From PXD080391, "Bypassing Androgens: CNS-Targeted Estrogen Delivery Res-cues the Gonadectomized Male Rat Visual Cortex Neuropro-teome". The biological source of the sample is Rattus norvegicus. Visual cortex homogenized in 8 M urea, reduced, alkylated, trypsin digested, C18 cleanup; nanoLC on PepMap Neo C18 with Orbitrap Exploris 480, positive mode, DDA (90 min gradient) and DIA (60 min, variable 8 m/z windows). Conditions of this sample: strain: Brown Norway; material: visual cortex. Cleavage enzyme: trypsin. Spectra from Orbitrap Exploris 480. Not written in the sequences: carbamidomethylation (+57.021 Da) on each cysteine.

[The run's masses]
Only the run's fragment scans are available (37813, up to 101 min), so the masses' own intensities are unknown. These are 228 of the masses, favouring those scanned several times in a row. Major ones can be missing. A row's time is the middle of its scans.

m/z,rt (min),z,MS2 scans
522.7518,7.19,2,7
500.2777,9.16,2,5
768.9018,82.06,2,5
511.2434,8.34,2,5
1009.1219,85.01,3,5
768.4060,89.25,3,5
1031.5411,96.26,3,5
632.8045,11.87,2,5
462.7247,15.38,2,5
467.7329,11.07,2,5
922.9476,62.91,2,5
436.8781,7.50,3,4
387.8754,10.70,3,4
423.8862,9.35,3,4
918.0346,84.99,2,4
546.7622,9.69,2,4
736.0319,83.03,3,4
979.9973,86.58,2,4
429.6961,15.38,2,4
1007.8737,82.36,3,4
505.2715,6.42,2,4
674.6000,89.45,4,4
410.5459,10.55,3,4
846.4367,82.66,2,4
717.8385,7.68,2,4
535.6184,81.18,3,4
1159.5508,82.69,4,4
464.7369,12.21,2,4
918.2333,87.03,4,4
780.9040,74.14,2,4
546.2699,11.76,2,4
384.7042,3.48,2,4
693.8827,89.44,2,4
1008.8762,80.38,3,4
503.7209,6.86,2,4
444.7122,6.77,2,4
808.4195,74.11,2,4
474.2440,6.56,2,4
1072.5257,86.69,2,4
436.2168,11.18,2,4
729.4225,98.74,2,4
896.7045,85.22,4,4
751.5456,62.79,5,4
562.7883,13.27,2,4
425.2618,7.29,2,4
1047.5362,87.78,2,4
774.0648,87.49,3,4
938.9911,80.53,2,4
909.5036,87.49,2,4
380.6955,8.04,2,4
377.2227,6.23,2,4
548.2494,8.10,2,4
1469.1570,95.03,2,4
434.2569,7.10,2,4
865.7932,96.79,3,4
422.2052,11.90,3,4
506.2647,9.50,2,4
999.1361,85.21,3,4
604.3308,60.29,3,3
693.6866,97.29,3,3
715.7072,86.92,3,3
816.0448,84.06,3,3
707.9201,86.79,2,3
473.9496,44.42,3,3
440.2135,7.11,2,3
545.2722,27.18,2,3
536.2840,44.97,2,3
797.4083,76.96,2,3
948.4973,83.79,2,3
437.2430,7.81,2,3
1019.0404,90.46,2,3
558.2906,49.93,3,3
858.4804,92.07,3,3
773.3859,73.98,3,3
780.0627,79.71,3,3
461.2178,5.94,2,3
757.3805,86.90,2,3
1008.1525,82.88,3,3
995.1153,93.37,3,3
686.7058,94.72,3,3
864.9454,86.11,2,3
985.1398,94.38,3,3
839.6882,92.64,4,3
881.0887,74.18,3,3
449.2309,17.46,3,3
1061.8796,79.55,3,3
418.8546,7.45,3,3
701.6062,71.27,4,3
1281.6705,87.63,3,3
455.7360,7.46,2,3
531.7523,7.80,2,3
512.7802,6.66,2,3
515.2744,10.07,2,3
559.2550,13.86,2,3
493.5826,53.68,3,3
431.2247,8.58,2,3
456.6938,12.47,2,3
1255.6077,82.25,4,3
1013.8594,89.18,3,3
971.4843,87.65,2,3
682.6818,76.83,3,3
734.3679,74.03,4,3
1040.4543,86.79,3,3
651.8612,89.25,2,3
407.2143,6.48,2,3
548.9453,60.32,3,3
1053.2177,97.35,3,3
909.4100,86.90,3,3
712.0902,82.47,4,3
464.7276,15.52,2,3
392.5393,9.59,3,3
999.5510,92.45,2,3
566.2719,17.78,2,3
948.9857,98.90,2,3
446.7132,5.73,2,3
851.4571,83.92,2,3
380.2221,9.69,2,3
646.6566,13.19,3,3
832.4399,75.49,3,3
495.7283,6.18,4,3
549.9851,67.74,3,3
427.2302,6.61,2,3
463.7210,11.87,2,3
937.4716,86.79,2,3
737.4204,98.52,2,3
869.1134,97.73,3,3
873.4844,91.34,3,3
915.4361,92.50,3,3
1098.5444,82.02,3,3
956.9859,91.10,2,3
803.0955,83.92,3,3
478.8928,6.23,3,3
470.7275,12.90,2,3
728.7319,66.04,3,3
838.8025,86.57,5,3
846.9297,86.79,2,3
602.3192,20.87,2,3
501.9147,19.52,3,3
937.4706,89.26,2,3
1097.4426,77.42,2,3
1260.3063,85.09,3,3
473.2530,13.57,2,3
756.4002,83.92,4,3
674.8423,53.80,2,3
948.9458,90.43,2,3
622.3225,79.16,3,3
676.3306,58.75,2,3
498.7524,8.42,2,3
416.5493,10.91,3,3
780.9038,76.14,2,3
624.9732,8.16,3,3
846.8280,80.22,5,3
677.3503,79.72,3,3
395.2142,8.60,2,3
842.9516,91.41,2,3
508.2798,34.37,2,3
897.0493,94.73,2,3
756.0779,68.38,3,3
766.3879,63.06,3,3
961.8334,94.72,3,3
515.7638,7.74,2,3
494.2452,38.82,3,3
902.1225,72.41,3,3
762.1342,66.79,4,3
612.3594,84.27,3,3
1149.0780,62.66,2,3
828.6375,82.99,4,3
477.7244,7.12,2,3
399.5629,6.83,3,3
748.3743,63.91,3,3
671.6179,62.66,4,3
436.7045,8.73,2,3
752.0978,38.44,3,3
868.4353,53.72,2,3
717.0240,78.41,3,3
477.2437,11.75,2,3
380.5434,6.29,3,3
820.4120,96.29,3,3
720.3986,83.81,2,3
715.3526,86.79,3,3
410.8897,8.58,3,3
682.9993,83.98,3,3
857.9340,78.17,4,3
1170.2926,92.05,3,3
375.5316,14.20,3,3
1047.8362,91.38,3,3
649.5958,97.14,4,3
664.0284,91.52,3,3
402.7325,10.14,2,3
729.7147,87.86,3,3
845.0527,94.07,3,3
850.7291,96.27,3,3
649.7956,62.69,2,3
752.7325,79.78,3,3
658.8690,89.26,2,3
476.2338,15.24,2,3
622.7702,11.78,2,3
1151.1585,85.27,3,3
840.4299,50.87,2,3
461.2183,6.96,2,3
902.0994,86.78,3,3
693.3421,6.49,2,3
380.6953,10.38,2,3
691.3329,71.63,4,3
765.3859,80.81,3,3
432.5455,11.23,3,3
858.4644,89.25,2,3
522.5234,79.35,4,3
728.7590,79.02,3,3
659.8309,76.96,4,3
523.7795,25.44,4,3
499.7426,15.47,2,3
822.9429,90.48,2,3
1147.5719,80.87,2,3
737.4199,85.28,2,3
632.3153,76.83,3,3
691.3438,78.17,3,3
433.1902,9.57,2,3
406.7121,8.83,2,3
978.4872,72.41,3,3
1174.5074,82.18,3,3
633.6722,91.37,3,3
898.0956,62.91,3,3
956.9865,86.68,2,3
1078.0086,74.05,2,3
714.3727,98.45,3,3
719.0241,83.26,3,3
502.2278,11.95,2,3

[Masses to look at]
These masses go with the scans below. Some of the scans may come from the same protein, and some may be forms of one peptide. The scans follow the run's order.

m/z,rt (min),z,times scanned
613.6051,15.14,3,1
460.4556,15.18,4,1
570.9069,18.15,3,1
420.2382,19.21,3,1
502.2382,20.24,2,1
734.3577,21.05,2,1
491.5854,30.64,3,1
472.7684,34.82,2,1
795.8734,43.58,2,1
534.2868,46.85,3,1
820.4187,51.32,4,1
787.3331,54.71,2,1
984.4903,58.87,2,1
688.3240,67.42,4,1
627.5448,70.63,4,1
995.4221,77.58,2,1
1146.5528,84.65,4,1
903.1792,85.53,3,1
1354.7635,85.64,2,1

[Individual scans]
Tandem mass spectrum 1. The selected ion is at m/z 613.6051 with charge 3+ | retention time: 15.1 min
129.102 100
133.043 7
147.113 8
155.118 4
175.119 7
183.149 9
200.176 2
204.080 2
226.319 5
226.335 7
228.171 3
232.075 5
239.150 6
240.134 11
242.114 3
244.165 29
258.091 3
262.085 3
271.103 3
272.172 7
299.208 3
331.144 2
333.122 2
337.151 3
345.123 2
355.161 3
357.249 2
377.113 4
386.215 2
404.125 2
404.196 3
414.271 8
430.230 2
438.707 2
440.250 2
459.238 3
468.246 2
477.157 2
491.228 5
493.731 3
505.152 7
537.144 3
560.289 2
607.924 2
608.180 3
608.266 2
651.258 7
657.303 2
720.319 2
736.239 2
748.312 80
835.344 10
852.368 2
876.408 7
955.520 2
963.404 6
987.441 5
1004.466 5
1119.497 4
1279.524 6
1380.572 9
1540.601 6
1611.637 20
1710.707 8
Peptide call: KVACTCDQKPCSCPK [99%]
Peak identities:
mz,ion
147.113,y1
244.165,y2
404.196,y3
491.228,y4
651.258,y5
748.312,y6
876.408,y7
438.707,y7 2+
1004.466,y8
1119.497,y9
1279.524,y10
1380.572,y11
1540.601,y12
1611.637,y13
1710.707,y14
228.171,b2
299.208,b3
459.238,b4
560.289,b5
720.319,b6
835.344,b7
963.404,b8
129.102,y1-H2O
987.441,y8-NH3
493.731,y8-H2O 2+
200.176,a2
607.924,precursor-NH3 3+
204.080,internal AC-CO
232.075,internal AC
258.091,internal PC
262.085,internal CT
331.144,internal VAC
333.122,internal ACT
345.123,internal PCS
377.113,internal TCD
404.125,internal CDQ
505.152,internal PCSC
537.144,internal CTCD
133.043,imm. C(cam)

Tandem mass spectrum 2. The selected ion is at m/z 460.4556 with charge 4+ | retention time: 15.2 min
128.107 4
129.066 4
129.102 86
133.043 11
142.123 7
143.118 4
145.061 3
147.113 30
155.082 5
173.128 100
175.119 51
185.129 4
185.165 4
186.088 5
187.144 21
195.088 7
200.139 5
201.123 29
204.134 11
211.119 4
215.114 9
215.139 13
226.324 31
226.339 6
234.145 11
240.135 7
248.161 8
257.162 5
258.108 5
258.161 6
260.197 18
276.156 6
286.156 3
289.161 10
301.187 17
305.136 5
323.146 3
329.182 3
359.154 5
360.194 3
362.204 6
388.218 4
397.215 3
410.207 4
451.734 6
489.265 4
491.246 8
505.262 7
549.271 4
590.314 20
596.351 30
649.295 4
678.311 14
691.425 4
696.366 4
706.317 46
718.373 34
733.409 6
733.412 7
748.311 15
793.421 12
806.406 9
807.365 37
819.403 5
Peptide call: KVACTCDQKPCSCPK [60%] or another sequence or form [40%]
Peak identities:
mz,ion
147.113,y1
748.311,y6
129.102,y1-H2O
133.043,imm. C(cam)

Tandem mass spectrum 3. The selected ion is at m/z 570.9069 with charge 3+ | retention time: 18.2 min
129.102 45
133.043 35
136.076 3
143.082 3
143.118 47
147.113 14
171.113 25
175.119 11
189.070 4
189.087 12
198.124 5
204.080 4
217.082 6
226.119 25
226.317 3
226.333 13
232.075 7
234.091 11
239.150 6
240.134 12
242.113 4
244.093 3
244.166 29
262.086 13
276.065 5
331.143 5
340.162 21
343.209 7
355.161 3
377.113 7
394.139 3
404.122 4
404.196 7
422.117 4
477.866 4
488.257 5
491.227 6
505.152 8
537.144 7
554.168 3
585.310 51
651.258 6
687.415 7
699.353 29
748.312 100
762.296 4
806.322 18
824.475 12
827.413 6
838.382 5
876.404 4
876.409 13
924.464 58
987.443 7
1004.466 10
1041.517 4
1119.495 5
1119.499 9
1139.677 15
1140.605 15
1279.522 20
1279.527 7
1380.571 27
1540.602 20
Compared with scan 1, this peptide measures about 128.09 Da lighter. The peaks in common include scan 1's y5, y6, y7, y8, y9, y10, y11 and y12. Moved by the same mass: that scan's b3 to 171.113 (b2 here), b4 to 331.143 (b3 here).
Peptide call: VACTCDQKPCSCPK [99%]
Peak identities:
mz,ion
147.113,y1
244.166,y2
404.196,y3
491.227,y4
651.258,y5
748.312,y6
876.409,y7
1004.466,y8
1119.495,y9
1279.522,y10
1380.571,y11
1540.602,y12
806.322,y13 2+
171.113,b2
331.143,b3
129.102,y1-H2O
987.443,y8-NH3
762.296,y12-NH3 2+
143.118,a2
204.080,internal AC-CO
232.075,internal AC
234.091,internal CT-CO
244.093,internal DQ
262.086,internal CT
276.065,internal CD
377.113,internal TCD
404.122,internal CDQ
422.117,internal CTC
505.152,internal PCSC
537.144,internal CTCD
133.043,imm. C(cam)

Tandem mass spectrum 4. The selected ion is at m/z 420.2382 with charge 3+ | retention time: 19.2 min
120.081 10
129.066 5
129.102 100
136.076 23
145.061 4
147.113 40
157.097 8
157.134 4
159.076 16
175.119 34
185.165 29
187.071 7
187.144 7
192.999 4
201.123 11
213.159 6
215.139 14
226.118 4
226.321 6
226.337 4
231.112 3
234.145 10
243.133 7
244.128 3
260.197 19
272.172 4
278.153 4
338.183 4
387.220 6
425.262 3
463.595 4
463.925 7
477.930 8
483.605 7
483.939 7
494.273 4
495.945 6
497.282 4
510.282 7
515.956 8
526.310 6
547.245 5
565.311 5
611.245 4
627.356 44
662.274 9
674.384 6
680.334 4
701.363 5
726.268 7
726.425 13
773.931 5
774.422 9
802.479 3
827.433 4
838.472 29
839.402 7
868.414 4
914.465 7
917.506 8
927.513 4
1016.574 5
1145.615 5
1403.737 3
Peptide call: IEVDKNGKDIK [99%]
Peak identities:
mz,ion
147.113,y1
260.197,y2
674.384,y6
802.479,y7
917.506,y8
1016.574,y9
1145.615,y10
243.133,b2
129.102,y1-H2O
215.139,a2
Looks chimeric with: IVTTHIR (2+), giving y1 175.119, b2 213.159, y3 425.262, y4 526.310, y5 627.356, y6 726.425

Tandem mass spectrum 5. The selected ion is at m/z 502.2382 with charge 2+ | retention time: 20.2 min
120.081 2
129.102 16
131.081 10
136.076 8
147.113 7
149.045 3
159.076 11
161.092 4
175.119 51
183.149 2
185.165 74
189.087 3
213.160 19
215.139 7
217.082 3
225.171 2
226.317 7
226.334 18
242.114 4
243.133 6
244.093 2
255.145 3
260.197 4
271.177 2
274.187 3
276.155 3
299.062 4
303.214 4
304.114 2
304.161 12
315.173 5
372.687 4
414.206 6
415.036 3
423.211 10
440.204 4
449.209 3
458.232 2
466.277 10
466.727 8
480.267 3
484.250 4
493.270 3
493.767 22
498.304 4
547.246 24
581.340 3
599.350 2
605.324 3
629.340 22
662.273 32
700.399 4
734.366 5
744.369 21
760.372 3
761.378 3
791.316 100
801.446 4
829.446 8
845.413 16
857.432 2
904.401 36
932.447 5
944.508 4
Peptide call: VLEDNEER [99%]
Peak identities:
mz,ion
175.119,y1
304.161,y2
547.246,y4
662.273,y5
791.316,y6
904.401,y7
213.160,b2
185.165,a2
215.139,internal LE-CO
243.133,internal LE
244.093,internal NE

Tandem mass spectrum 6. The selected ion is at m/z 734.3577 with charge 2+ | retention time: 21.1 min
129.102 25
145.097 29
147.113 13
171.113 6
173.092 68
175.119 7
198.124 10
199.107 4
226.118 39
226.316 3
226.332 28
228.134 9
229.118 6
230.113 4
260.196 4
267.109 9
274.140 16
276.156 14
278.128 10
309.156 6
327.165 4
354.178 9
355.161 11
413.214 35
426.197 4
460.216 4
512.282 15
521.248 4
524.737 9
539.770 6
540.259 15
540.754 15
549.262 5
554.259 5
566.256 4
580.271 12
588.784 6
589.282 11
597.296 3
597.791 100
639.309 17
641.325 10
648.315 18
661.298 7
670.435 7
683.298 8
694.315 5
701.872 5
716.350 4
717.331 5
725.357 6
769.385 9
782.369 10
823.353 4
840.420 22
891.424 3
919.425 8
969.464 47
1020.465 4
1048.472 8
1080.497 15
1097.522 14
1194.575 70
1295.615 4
Peptide call: unassigned

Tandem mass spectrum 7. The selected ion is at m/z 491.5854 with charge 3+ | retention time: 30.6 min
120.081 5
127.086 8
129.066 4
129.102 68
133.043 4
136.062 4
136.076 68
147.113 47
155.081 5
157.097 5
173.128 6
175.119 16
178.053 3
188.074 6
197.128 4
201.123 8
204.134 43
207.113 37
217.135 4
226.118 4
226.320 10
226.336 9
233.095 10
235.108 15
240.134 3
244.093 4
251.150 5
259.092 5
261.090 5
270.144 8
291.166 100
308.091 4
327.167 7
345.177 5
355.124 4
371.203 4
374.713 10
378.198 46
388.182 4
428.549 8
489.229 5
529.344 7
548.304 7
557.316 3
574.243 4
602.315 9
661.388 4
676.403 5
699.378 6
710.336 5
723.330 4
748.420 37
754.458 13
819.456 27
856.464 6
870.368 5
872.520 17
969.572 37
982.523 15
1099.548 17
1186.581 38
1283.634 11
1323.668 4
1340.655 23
Peptide call: MEENPPVKGSLSGK [99%]
Peak identities:
mz,ion
147.113,y1
204.134,y2
291.166,y3
548.304,y6
676.403,y7
872.520,y9
969.572,y10
261.090,b2
129.102,y1-H2O
233.095,a2
345.177,internal GSLS
Looks chimeric with: MGPSGGEGIEPERR (3+), giving y1 175.119, y4 557.316, y7 856.464, y10 1099.548, y11 1186.581, y12 1283.634, y13 1340.655

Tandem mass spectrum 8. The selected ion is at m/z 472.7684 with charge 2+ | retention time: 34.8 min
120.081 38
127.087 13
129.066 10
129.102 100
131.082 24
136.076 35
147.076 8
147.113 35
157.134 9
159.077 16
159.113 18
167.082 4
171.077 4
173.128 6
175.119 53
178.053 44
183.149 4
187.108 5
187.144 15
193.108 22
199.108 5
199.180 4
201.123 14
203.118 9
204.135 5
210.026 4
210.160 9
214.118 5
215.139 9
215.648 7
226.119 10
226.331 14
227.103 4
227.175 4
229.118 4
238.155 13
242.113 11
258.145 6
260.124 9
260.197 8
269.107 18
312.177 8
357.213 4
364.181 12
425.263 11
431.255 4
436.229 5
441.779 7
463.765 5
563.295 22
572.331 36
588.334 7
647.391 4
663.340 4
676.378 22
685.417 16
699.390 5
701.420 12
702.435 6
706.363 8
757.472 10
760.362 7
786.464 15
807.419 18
Peptide call: SATLFIHR [99%]
Peak identities:
mz,ion
175.119,y1
312.177,y2
425.263,y3
572.331,y4
685.417,y5
786.464,y6
159.077,b2
260.124,b3
242.113,b3-H2O
131.082,a2
463.765,precursor-H2O 2+
120.081,imm. F

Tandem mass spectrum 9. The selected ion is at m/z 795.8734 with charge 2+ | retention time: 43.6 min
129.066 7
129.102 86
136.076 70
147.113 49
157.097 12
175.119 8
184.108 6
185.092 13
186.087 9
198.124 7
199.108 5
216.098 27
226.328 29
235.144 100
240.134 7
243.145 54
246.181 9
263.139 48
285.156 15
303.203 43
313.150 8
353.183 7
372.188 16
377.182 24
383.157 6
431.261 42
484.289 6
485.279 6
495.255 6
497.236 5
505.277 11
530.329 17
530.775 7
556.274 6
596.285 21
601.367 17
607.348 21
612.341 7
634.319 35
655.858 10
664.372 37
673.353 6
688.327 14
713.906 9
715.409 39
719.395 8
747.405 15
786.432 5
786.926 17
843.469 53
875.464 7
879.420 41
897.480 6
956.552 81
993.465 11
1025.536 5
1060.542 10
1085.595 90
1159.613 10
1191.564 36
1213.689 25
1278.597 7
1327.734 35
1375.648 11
Peptide call: TNPSPTNPFSSDAQK [99%]
Peak identities:
mz,ion
147.113,y1
879.420,y8
993.465,y9
1191.564,y11
596.285,y11 2+
1278.597,y12
1375.648,y13
688.327,y13 2+
216.098,b2
313.150,b3
497.236,b5
129.102,y1-H2O
383.157,b4-NH3
285.156,a3
Looks chimeric with: YVNKEIQNAVQGVK (2+), giving y2 246.181, b2 263.139, y3 303.203, b3 377.182, y4 431.261, b4 505.277, y5 530.329, y6 601.367, b5 634.319, y7 715.409, b6 747.405, y8 843.469, b7 875.464, y9 956.552, b9 1060.542, y10 1085.595, b10 1159.613, y11 1213.689, y12 1327.734

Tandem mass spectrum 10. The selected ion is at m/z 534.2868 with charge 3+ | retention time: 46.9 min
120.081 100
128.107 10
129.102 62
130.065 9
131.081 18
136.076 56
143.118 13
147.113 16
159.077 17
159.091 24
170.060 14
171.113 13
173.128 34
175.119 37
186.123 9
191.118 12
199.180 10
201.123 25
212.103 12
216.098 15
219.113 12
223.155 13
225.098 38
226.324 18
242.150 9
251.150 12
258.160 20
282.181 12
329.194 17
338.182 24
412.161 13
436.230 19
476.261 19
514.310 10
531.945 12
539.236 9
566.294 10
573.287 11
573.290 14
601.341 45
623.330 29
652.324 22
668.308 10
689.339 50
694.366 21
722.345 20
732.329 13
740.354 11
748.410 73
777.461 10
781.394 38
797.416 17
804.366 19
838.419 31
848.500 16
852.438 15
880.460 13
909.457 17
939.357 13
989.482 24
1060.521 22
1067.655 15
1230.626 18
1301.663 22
Peptide call: SHILDSSIFSNRPK [99%]
Peak identities:
mz,ion
147.113,y1
514.310,y4
601.341,y5
748.410,y6
225.098,b2
338.182,b3
566.294,b5
740.354,b7
129.102,y1-H2O
623.330,y11-H2O 2+
722.345,b7-H2O
120.081,imm. F

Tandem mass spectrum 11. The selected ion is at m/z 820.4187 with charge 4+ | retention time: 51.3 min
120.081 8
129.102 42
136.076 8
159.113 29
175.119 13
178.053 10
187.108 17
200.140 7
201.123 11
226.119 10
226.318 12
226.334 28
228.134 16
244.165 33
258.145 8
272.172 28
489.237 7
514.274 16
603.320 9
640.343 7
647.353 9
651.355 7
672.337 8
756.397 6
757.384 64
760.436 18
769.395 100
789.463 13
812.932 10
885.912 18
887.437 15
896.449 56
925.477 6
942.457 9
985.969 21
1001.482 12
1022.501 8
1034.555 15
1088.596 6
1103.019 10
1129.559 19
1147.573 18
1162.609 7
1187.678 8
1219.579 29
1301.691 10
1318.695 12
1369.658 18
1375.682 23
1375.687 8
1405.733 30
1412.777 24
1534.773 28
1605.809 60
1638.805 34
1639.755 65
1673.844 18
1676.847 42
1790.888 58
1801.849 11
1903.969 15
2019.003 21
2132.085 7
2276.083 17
Peptide call: KIYQNIQDGSLDLNAAESGVQHKPSAPQGGR [99%]
Peak identities:
mz,ion
175.119,y1
514.274,y5
672.337,y7
769.395,y8
1034.555,y10
1162.609,y11
1318.695,y13
1405.733,y14
1534.773,y15
1605.809,y16
1676.847,y17
1790.888,y18
1903.969,y19
2019.003,y20
2132.085,y21
647.353,b5
760.436,b6
1147.573,b10
1375.687,b12
1673.844,b15
887.437,y18-NH3 2+
1001.482,y20-NH3 2+
1129.559,b10-H2O
200.140,internal NI-CO
201.123,internal SL
226.119,internal PQ
228.134,internal NI
258.145,internal GSL
136.076,imm. Y

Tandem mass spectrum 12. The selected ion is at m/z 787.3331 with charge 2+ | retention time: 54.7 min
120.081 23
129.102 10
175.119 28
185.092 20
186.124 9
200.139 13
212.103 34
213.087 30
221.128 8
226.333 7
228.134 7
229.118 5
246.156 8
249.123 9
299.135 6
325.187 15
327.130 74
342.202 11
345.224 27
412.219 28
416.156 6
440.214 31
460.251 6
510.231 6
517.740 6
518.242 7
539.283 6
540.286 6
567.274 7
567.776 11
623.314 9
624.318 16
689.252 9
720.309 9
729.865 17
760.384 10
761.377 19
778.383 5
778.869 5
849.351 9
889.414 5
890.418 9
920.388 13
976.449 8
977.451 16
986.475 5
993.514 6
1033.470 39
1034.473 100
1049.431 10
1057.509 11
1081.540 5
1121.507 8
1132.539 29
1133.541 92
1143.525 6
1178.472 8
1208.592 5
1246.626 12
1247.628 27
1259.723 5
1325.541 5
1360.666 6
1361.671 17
Peptide call: FTFEEAEAECANR [90%]
Peak identities:
mz,ion
175.119,y1
720.309,y6
849.351,y7
920.388,y8
1049.431,y9
1178.472,y10
1325.541,y11
249.123,b2
221.128,a2
120.081,imm. F

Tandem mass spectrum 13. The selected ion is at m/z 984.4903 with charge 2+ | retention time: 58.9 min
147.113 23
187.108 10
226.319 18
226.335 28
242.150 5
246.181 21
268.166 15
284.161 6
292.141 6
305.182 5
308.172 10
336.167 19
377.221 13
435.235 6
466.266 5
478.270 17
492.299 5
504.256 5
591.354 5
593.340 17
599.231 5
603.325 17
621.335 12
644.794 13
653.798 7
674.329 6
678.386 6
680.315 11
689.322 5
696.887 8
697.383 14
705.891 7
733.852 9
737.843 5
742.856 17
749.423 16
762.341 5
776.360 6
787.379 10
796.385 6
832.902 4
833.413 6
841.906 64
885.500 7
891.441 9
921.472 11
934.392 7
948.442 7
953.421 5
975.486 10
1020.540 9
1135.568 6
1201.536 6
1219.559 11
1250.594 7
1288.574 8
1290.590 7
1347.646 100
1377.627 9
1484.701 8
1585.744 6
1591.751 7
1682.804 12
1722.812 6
Peptide call: VSVPTHPDDVGDASLTMVK [99%]
Peak identities:
mz,ion
147.113,y1
246.181,y2
377.221,y3
478.270,y4
591.354,y5
678.386,y6
749.423,y7
921.472,y9
1020.540,y10
1135.568,y11
1250.594,y12
1347.646,y13
674.329,y13 2+
1484.701,y14
742.856,y14 2+
1585.744,y15
1682.804,y16
841.906,y16 2+
891.441,y17 2+
187.108,b2
621.335,b6
833.413,b8
948.442,b9
1219.559,b12
1290.590,b13
1377.627,b14
689.322,b14 2+
1591.751,b16
796.385,b16 2+
1722.812,b17
733.852,y14-H2O 2+
832.902,y16-H2O 2+
268.166,b3-H2O
466.266,b5-H2O
603.325,b6-H2O
680.315,b14-H2O 2+
787.379,b16-H2O 2+
593.340,a6
975.486,precursor-H2O 2+
284.161,internal SVP
336.167,internal PTH
435.235,internal VPTH
599.231,internal PDDVGD

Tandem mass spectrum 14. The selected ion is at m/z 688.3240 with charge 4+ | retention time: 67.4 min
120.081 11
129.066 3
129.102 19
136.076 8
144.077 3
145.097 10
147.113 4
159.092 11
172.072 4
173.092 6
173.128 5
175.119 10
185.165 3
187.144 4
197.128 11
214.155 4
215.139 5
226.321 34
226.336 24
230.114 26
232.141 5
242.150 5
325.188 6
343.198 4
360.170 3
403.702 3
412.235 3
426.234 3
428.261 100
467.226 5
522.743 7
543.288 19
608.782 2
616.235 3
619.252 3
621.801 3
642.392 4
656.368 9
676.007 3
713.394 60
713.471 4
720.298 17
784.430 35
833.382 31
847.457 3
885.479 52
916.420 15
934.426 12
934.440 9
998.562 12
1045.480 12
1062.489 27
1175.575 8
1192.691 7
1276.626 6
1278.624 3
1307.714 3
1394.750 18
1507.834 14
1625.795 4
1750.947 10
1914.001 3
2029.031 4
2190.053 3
Peptide call: NGFDQCDYGWLSDASVRHPVTVAR [90%]
Peak identities:
mz,ion
175.119,y1
642.392,y6
1192.691,y11
1307.714,y12
1394.750,y13
1507.834,y14
847.457,y15 2+
1750.947,y16
1914.001,y17
2029.031,y18
172.072,b2
428.261,y4-H2O
144.077,a2
120.081,imm. F
136.076,imm. Y
159.092,imm. W
Looks chimeric with: KACGDSTLTQITAGLDPVGR (3+), giving y2 232.141, b3 360.170, y5 543.288, b6 619.252, y7 713.394, b7 720.298, y8 784.430, b8 833.382, y9 885.479, b9 934.426, y10 998.562, b10 1062.489, b11 1175.575, b12 1276.626

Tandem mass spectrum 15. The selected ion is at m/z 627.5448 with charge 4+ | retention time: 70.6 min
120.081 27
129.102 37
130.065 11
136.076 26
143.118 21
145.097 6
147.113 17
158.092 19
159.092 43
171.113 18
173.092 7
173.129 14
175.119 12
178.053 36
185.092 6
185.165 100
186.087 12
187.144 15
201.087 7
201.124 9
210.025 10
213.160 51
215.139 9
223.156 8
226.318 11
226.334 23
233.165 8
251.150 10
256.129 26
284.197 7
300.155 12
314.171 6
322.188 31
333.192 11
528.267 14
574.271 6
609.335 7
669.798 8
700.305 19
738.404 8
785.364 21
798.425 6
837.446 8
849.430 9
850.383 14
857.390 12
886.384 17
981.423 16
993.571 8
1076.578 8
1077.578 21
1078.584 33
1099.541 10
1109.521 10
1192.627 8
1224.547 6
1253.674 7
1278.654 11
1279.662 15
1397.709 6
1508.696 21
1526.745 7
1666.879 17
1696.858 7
Peptide call: VGHDYQWIGLNDKMFEHDFR [99%]
Peak identities:
mz,ion
175.119,y1
322.188,y2
574.271,y4
850.383,y6
981.423,y7
1109.521,y8
1224.547,y9
669.798,y10 2+
1508.696,y12
700.305,b6
886.384,b7
1526.745,b13
158.092,y1-NH3
129.102,a2
284.197,internal IGL
120.081,imm. F
136.076,imm. Y
159.092,imm. W
Looks chimeric with: NAGIEAQVWKPSFCFK (3+), giving y1 147.113, b2 186.087, y6 785.364, y8 1099.541, y11 1397.709, y14 1696.858

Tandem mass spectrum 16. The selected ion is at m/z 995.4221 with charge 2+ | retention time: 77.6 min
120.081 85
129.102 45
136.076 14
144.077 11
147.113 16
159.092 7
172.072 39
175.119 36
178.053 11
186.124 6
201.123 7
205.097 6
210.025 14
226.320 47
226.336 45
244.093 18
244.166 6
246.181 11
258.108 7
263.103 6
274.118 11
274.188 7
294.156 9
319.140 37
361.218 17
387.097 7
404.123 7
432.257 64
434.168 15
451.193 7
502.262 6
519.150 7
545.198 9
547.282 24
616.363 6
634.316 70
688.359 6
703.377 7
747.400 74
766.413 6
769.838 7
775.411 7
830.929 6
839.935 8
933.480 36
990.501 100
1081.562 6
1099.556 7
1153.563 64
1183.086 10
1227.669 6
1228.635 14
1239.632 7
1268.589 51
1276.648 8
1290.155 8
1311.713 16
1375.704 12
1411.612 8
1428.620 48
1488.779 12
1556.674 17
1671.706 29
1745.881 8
Against scan 14, this peptide measures about 760.44 Da lighter. The peaks in common include scan 14's b2 and y1. Shifted by that mass: scan 14's y11 to 432.257 (y4 here), y12 to 547.282 (y5 here), y13 to 634.316 (y6 here), y14 to 747.400 (y7 here), y16 to 990.501 (y9 here).
Peptide call: NGFDQCDYGWLSDASVR [99%]
Peak identities:
mz,ion
175.119,y1
274.188,y2
361.218,y3
432.257,y4
547.282,y5
634.316,y6
747.400,y7
933.480,y8
990.501,y9
1153.563,y10
1268.589,y11
1428.620,y12
1556.674,y13
1671.706,y14
172.072,b2
319.140,b3
434.168,b4
769.838,y13-H2O 2+
545.198,b5-NH3
144.077,a2
201.123,internal LS
205.097,internal GF
244.093,internal DQ
263.103,internal FD
404.123,internal DQC
519.150,internal DQCD
120.081,imm. F
136.076,imm. Y
159.092,imm. W

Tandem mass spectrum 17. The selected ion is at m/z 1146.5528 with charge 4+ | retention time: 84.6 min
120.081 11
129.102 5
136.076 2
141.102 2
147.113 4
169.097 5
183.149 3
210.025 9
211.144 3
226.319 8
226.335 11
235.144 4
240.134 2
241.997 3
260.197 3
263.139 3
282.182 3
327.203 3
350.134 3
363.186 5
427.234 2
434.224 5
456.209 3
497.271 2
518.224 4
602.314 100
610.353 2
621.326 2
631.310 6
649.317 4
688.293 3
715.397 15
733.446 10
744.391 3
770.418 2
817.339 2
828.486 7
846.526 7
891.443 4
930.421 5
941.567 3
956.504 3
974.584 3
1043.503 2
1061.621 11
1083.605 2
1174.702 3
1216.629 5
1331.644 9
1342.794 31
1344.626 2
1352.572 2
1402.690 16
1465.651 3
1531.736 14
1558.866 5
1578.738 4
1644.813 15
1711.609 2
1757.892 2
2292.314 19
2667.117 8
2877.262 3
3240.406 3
Peptide call: not identified
Seems to contain ions of: VYEGSILEADCDILIPAASEK (2+), giving y1 147.113, b2 263.139, y3 363.186, y4 434.224, y6 602.314, b6 649.317, y7 715.397, y8 828.486, b8 891.443, y9 941.567, y11 1216.629, y12 1331.644, b12 1352.572, y13 1402.690, b13 1465.651, y14 1531.736, b14 1578.738, y15 1644.813, y16 1757.892

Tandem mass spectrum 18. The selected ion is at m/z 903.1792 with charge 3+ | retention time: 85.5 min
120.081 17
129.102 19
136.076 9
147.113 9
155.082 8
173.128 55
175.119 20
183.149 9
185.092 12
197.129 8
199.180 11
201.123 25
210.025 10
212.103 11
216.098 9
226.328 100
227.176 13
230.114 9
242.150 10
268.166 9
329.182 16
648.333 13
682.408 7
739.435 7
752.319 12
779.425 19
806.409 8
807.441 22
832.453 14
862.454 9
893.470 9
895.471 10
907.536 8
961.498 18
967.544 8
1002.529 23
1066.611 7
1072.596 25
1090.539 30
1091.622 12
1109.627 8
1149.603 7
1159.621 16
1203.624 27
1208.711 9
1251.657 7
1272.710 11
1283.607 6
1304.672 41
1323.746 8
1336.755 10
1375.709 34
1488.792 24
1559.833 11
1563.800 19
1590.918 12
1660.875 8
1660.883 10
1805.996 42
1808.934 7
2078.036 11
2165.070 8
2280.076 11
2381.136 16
Peptide call: ILAGREPGITTVQVLSPLSDSILAEK [90%]
Peak identities:
mz,ion
147.113,y1
862.454,y8
1072.596,y10
1159.621,y11
1272.710,y12
227.176,b2
907.536,b9
1109.627,b11
1208.711,b12
1336.755,b13
129.102,y1-H2O
329.182,y3-H2O
1091.622,b11-H2O
199.180,a2
Looks chimeric with: SLQTDSSNTDTALATLEEALSEKER (3+), giving y1 175.119, b2 201.123, y5 648.333, y7 832.453, y8 961.498, y9 1090.539, y10 1203.624, y11 1304.672, y12 1375.709, y13 1488.792, y14 1559.833, y15 1660.875, y19 2078.036, y20 2165.070, y21 2280.076, y22 2381.136

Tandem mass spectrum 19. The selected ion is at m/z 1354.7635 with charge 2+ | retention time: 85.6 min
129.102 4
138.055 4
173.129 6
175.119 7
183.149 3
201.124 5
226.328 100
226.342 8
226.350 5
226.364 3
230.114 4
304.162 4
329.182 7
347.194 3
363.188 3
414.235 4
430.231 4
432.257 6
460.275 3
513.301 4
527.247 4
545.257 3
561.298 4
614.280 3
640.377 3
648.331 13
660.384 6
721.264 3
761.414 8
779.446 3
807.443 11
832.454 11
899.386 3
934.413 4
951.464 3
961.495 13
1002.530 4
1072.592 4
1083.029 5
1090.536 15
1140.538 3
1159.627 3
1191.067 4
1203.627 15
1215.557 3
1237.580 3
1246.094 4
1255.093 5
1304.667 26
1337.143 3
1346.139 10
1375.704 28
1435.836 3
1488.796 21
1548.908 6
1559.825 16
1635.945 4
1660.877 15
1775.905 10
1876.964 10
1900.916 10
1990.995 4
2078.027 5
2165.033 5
Peptide call: ILAGREPGITTVQVLSPLSDSILAEK as its M+1 isotope [90%]
Peak identities:
mz,ion
347.194,y3
460.275,y4
660.384,y6
1072.592,y10
1159.627,y11
640.377,b6
1435.836,b14
1548.908,b15
1635.945,b16
129.102,y1-H2O
329.182,y3-H2O

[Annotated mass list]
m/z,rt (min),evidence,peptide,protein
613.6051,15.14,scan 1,KVACTCDQKPCSCPK,Gad2
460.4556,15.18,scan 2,KVACTCDQKPCSCPK (uncertain),"Gad2, if the peptide is right"
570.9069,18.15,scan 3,VACTCDQKPCSCPK,Gad2
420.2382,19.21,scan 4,IEVDKNGKDIK,Vcan
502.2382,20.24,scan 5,VLEDNEER,Gad2
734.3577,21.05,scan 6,not assigned,-
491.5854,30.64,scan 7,MEENPPVKGSLSGK,Vcan
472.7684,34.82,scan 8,SATLFIHR,Tmem132b
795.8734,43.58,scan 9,TNPSPTNPFSSDAQK,Numb
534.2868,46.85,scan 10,SHILDSSIFSNRPK,Tmem132b
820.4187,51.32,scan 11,KIYQNIQDGSLDLNAAESGVQHKPSAPQGGR,Rab14
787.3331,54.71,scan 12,FTFEEAEAECANR,Vcan
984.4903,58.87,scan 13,VSVPTHPDDVGDASLTMVK,Vcan
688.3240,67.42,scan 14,NGFDQCDYGWLSDASVRHPVTVAR,Vcan
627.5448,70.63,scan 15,VGHDYQWIGLNDKMFEHDFR,Vcan
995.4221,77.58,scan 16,NGFDQCDYGWLSDASVR,Vcan
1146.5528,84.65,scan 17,not assigned,-
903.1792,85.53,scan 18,ILAGREPGITTVQVLSPLSDSILAEK,Tmem132b
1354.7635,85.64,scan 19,ILAGREPGITTVQVLSPLSDSILAEK as its M+1 isotope,Tmem132b

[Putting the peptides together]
- Scans 1, 3 and 5: 3 peptides of Glutamate decarboxylase 2 (Gad2, Q05683). These scans cover residues 70-84 and 515-522 of its 585 residues. Scan 2 may belong here too.
- Scans 4, 7, 12, 13, 14, 15 and 16: 7 peptides of Versican core protein (Fragments) (Vcan, Q9ERB4). These scans cover residues 26-39, 69-79, 101-119, 261-273, 289-312 and 2561-2580 of its 2738 residues.
- Scans 8, 10, 18 and 19: 3 peptides of Transmembrane protein 132B (Tmem132b, A0A0G2K3D9). These scans cover residues 73-80, 125-138 and 624-649 of its 1078 residues.